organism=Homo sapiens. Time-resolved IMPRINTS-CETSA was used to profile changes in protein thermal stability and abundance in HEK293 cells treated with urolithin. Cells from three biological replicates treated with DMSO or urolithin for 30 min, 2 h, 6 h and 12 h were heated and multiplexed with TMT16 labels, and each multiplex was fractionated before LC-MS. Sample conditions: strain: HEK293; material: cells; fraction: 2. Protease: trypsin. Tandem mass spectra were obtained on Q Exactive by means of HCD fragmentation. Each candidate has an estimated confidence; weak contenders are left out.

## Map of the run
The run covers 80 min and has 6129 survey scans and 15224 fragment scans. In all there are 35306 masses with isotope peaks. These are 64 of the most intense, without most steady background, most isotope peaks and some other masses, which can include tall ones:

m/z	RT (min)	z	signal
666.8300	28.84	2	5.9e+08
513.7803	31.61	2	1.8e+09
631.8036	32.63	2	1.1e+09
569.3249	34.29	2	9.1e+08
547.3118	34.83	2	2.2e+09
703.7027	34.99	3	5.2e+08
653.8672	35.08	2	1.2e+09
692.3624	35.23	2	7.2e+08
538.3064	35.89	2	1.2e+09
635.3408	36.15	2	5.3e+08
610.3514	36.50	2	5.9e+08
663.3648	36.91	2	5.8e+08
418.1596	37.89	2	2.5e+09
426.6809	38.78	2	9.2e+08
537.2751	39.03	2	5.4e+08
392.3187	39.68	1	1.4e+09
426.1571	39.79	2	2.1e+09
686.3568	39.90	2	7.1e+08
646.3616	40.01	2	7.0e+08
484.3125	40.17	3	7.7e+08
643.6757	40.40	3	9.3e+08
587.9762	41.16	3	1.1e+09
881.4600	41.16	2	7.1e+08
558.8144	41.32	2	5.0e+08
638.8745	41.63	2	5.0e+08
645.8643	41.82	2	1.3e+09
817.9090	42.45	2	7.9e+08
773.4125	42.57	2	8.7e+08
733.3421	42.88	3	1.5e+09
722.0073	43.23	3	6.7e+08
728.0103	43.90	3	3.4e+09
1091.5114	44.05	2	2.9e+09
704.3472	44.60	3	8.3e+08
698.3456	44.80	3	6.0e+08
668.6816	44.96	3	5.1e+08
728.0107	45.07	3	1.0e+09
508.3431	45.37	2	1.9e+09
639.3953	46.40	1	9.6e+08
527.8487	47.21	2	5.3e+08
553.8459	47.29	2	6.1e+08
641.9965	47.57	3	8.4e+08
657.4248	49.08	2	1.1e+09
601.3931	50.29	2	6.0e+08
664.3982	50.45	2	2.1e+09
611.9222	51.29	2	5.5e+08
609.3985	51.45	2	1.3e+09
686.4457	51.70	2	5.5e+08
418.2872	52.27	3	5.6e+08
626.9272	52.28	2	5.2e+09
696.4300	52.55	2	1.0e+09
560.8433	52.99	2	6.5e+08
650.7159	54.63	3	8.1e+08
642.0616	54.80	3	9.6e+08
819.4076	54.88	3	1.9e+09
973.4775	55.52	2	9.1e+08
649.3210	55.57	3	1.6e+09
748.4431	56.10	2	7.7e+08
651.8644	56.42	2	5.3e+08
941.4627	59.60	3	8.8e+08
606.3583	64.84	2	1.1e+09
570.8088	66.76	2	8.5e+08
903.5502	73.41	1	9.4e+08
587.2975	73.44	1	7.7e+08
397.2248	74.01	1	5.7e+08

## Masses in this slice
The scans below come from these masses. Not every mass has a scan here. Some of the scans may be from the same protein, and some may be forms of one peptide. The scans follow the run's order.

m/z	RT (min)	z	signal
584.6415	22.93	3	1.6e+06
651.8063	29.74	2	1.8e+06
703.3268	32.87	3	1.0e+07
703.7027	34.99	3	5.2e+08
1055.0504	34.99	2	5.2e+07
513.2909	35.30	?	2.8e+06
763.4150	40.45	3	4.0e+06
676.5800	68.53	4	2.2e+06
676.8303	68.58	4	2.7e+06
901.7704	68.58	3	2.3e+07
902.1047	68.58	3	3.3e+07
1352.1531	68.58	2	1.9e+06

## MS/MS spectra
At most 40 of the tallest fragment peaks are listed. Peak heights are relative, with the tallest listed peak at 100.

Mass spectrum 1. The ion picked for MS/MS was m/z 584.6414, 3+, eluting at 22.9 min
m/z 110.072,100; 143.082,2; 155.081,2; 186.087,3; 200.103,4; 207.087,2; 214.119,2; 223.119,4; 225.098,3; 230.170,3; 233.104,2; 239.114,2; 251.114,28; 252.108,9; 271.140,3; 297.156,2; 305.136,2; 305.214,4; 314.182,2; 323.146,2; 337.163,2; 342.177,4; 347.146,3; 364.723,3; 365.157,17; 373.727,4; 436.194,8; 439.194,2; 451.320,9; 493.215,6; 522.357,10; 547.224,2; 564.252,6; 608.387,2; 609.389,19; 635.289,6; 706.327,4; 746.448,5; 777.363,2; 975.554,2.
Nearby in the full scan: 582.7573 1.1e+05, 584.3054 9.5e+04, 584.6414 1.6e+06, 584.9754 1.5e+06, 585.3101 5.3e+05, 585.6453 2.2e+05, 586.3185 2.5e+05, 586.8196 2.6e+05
Candidates: {"[+42.0106]-AHNAGAAAAAGTHSAK[+304.2071]": "firm, 99%"}
Fragment ions: {"110.072": "immonium H", "251.114": "b2", "609.389": "y3", "365.157": "b3", "522.357": "y2", "451.320": "y1", "252.108": "internal HN", "436.194": "b4", "564.252": "b6", "635.289": "b7", "493.215": "b5", "746.448": "y4", "200.103": "internal AGA", "373.727": "y4++", "223.119": "a2", "305.214": "tag ion", "706.327": "b8", "186.087": "internal NA", "271.140": "internal AGAA", "225.098": "internal HS", "364.723": "y4-H2O++", "347.146": "b3-H2O", "975.554": "y7", "143.082": "internal AA", "337.163": "a3", "777.363": "b9", "233.104": "b2-H2O", "547.224": "b6-NH3", "207.087": "internal HS-H2O", "214.119": "internal AAA", "239.114": "internal TH", "323.146": "internal HNA"}

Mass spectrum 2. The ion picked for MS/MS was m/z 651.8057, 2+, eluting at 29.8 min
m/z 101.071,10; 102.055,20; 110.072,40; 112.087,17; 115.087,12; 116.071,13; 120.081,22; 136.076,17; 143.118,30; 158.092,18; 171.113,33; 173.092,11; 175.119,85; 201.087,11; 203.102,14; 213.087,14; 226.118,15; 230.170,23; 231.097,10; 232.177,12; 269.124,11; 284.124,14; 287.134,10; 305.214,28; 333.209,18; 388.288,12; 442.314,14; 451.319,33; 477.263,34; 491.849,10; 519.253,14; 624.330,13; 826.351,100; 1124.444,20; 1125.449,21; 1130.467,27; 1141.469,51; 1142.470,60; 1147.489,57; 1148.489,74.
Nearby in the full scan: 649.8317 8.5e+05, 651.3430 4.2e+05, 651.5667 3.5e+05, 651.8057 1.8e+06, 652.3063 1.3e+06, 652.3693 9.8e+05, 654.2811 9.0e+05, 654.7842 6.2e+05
Candidates: {"[+304.2071]-GDFC[+57.0215]GGTER": "firm, 98%"}
Fragment ions: {"826.351": "y7", "175.119": "y1", "477.263": "b2", "305.214": "tag ion", "120.081": "immonium F", "102.055": "immonium E", "158.092": "y1-NH3", "112.087": "immonium R-NH3", "519.253": "y5", "624.330": "b3", "287.134": "y2-NH3"}

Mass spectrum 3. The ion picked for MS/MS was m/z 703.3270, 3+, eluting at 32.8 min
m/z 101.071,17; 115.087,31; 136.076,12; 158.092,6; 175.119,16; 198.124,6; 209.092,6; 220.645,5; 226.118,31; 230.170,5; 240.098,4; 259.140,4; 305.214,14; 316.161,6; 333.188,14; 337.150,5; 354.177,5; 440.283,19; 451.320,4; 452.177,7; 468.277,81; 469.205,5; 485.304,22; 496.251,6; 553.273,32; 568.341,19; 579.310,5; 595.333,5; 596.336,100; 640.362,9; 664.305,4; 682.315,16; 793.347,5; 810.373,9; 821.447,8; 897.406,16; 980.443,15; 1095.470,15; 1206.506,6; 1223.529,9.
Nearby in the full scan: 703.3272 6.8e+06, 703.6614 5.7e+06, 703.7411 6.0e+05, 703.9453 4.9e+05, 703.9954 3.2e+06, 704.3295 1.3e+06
Candidates: {"[+304.2071]-YQPQQDM[+15.9949]SQEGYGTR": "firm, 99%"}
Fragment ions: {"596.336": "b2", "468.277": "b1", "553.273": "y5", "226.118": "internal QP", "440.283": "a1", "568.341": "a2", "101.071": "immonium Q", "897.406": "y8", "682.315": "y6", "175.119": "y1", "1095.470": "y10-CH4SO", "980.443": "y9-CH4SO", "333.188": "y3", "305.214": "tag ion", "136.076": "immonium Y", "1223.529": "y11-CH4SO", "810.373": "y7", "821.447": "b4", "158.092": "y1-NH3", "198.124": "internal QP-CO", "316.161": "y3-NH3", "496.251": "y4", "354.177": "internal QPQ", "793.347": "y7-NH3", "469.205": "internal PQQD", "579.310": "b2-NH3", "259.140": "y2-NH3", "664.305": "y6-H2O"}

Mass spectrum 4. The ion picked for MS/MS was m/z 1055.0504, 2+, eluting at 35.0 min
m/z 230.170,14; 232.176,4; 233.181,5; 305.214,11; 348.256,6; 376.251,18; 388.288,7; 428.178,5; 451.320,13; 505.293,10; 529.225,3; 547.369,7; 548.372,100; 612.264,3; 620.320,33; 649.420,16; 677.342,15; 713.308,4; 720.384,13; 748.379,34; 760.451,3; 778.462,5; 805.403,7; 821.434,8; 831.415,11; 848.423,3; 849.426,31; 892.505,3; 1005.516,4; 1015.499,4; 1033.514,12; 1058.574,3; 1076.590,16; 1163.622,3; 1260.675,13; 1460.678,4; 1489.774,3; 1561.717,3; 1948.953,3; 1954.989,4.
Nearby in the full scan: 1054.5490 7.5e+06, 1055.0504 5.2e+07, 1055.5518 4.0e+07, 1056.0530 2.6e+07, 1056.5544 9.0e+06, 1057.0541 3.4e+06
Candidates: {"[+304.2071]-AEDGATPSPSNETPK[+304.2071]": "firm, 99%"}
Fragment ions: {"548.372": "y2", "748.379": "b5", "620.320": "b3", "849.426": "b6", "376.251": "b1", "649.420": "y3", "1076.590": "y7", "677.342": "b4", "451.320": "y1", "1260.675": "y9", "720.384": "a5", "1033.514": "b8", "305.214": "tag ion", "831.415": "b6-H2O", "505.293": "b2", "821.434": "a6", "348.256": "a1", "428.178": "internal PSNE", "778.462": "y4", "1460.678": "b12", "1015.499": "b8-H2O", "1005.516": "a8", "892.505": "y5", "529.225": "internal PSNET", "760.451": "y4-H2O", "612.264": "internal PSPSNE", "1489.774": "y12", "1163.622": "y8", "1561.717": "b13", "1058.574": "y7-H2O"}

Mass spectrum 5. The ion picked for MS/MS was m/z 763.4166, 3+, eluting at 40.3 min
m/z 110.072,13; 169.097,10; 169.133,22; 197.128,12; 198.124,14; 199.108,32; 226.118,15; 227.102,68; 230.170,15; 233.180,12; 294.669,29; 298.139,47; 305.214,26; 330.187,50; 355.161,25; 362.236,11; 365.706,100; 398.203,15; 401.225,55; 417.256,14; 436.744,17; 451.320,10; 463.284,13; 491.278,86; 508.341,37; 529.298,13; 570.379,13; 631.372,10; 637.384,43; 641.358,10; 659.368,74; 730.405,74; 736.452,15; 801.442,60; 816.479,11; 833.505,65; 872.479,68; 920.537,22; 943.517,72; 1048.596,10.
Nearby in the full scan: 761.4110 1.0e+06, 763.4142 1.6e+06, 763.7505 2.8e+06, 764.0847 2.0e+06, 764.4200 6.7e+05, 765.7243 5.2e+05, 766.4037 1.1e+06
Candidates: {"[+304.2071]-GEPAAAAAPEAGASPVE[+57.0215]K[+304.2071]": "good, 90%"}
Fragment ions: {"491.278": "b2", "730.405": "b5", "659.368": "b4", "943.517": "b8", "872.479": "b7", "227.102": "internal EP", "833.505": "y4", "801.442": "b6", "298.139": "internal EPA", "637.384": "y2", "199.108": "internal EP-CO", "305.214": "tag ion", "355.161": "internal PEAG", "920.537": "y5", "169.133": "internal PV-CO", "736.452": "y3", "417.256": "y4++", "463.284": "a2", "197.128": "internal PV", "816.479": "y4-NH3", "362.236": "b1", "641.358": "b4-H2O", "169.097": "internal PA", "451.320": "y1", "1048.596": "y7", "631.372": "a4"}

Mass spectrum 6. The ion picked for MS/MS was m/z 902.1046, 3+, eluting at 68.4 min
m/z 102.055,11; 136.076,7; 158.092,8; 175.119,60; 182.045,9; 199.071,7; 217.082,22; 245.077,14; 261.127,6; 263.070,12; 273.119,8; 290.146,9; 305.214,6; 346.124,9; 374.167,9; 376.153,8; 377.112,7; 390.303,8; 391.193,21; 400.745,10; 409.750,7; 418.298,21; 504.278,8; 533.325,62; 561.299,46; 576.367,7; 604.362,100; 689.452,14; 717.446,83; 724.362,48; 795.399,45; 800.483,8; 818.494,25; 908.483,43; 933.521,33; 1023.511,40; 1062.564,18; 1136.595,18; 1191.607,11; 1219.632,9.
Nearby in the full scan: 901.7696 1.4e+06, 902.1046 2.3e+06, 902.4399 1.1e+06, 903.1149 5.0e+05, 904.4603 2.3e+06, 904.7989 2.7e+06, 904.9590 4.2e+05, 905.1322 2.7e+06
Candidates: {"[+304.2071]-LDAITDEENDM[+15.9949]LDLAYGLTDR isolated at M+1": "firm, 99%"}
Fragment ions: {"604.362": "b3", "717.446": "b4", "533.325": "b2", "175.119": "y1", "724.362": "y6", "561.299": "y5", "795.399": "y7", "908.483": "y8", "1023.511": "y9", "933.521": "b6", "818.494": "b5", "217.082": "internal TD", "391.193": "y3", "418.298": "b1", "1062.564": "b7", "1136.595": "y10", "689.452": "a4", "245.077": "internal DE", "263.070": "internal DM[+15.9949]", "102.055": "immonium E", "1191.607": "b8", "1219.632": "y11-CH4SO", "346.124": "internal TDE", "290.146": "y2", "374.167": "y3-NH3", "273.119": "y2-NH3", "800.483": "b5-H2O", "504.278": "y4", "158.092": "y1-NH3", "376.153": "internal DM[+15.9949]L", "390.303": "a1", "377.112": "internal NDM[+15.9949]", "576.367": "a3", "199.071": "internal TD-H2O", "136.076": "immonium Y", "261.127": "internal M[+15.9949]L", "305.214": "tag ion"}

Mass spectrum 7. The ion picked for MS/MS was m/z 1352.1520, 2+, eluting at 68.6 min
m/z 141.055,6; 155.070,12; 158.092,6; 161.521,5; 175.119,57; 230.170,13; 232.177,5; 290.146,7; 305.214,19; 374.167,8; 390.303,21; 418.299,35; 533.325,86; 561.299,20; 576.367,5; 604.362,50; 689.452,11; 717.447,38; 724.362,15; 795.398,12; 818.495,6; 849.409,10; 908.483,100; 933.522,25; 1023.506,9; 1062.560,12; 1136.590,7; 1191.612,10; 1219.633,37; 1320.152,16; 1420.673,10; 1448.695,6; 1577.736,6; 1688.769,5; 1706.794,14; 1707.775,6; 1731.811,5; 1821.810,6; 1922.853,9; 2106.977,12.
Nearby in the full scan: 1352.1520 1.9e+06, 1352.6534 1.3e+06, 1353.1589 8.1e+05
Candidates: {"[+304.2071]-LDAITDEENDM[+15.9949]LDLAYGLTDR": "firm, 99%"}
Fragment ions: {"908.483": "y8", "533.325": "b2", "175.119": "y1", "604.362": "b3", "717.447": "b4", "1219.633": "y11-CH4SO", "418.299": "b1", "933.522": "b6", "390.303": "a1", "561.299": "y5", "305.214": "tag ion", "1320.152": "parent-CH4SO++", "724.362": "y6", "1706.794": "y15-CH4SO", "2106.977": "y19-CH4SO", "795.398": "y7", "1062.560": "b7", "689.452": "a4", "1420.673": "b10", "1191.612": "b8", "1023.506": "y9", "1922.853": "y17-CH4SO", "374.167": "y3-NH3", "1136.590": "y10", "290.146": "y2", "1577.736": "y14-CH4SO", "818.495": "b5", "158.092": "y1-NH3", "1448.695": "y13-CH4SO", "1821.810": "y16-CH4SO", "576.367": "a3"}

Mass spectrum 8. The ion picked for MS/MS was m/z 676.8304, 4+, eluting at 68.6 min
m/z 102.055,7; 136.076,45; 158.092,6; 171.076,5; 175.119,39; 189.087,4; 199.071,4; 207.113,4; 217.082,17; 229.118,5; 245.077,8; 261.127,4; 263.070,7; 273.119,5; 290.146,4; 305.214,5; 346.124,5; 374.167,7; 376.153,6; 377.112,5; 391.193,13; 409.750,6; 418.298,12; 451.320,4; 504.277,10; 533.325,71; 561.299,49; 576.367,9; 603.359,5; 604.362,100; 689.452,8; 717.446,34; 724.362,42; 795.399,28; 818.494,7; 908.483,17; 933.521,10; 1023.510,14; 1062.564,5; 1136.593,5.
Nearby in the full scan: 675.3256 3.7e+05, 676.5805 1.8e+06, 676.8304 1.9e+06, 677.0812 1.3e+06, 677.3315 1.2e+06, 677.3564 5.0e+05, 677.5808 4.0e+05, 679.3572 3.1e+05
Candidates: {"[+304.2071]-LDAITDEENDM[+15.9949]LDLAYGLTDR isolated at M+1": "firm, 99%"}
Fragment ions: {"604.362": "b3", "533.325": "b2", "561.299": "y5", "136.076": "immonium Y", "724.362": "y6", "175.119": "y1", "717.446": "b4", "795.399": "y7", "217.082": "internal TD", "908.483": "y8", "1023.510": "y9", "391.193": "y3", "418.298": "b1", "933.521": "b6", "504.277": "y4", "576.367": "a3", "245.077": "internal DE", "689.452": "a4", "818.494": "b5", "374.167": "y3-NH3", "102.055": "immonium E", "263.070": "internal DM[+15.9949]", "376.153": "internal DM[+15.9949]L", "158.092": "y1-NH3", "1136.593": "y10", "229.118": "internal LD", "377.112": "internal NDM[+15.9949]", "273.119": "y2-NH3", "346.124": "internal TDE", "1062.564": "b7", "305.214": "tag ion", "290.146": "y2", "199.071": "internal TD-H2O", "261.127": "internal M[+15.9949]L", "189.087": "internal TD-CO"}

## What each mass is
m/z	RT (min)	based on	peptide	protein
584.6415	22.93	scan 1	[+42.0106]-AHNAGAAAAAGTHSAK[+304.2071]	ARID1B
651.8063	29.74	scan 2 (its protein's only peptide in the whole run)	[+304.2071]-GDFC[+57.0215]GGTER	OIP5 (rests on one peptide)
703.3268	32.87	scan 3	[+304.2071]-YQPQQDM[+15.9949]SQEGYGTR	ARID1B
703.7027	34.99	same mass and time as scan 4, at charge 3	[+304.2071]-AEDGATPSPSNETPK[+304.2071]	MARCKS
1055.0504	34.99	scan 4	[+304.2071]-AEDGATPSPSNETPK[+304.2071]	MARCKS
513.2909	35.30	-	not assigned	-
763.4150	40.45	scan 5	[+304.2071]-GEPAAAAAPEAGASPVE[+57.0215]K[+304.2071]	MARCKS
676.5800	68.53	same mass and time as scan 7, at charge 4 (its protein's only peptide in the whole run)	[+304.2071]-LDAITDEENDM[+15.9949]LDLAYGLTDR	FDX1 (rests on one peptide)
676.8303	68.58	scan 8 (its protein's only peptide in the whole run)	[+304.2071]-LDAITDEENDM[+15.9949]LDLAYGLTDR isolated at M+1	FDX1 (rests on one peptide)
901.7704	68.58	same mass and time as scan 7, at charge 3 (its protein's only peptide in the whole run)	[+304.2071]-LDAITDEENDM[+15.9949]LDLAYGLTDR	FDX1 (rests on one peptide)
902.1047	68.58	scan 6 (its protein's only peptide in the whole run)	[+304.2071]-LDAITDEENDM[+15.9949]LDLAYGLTDR isolated at M+1	FDX1 (rests on one peptide)
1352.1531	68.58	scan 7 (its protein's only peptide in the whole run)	[+304.2071]-LDAITDEENDM[+15.9949]LDLAYGLTDR	FDX1 (rests on one peptide)

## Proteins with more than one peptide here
- Scans 1 and 3: 2 peptides of AT-rich interactive domain-containing protein 1B (ARID1B, Q8NFD5). These scans cover residues 85-100 and 708-722 of its 2319 residues.
- Scans 4 and 5: 2 peptides of Myristoylated alanine-rich C-kinase substrate (MARCKS, P29966). These scans cover residues 88-105 and 138-152 of its 332 residues.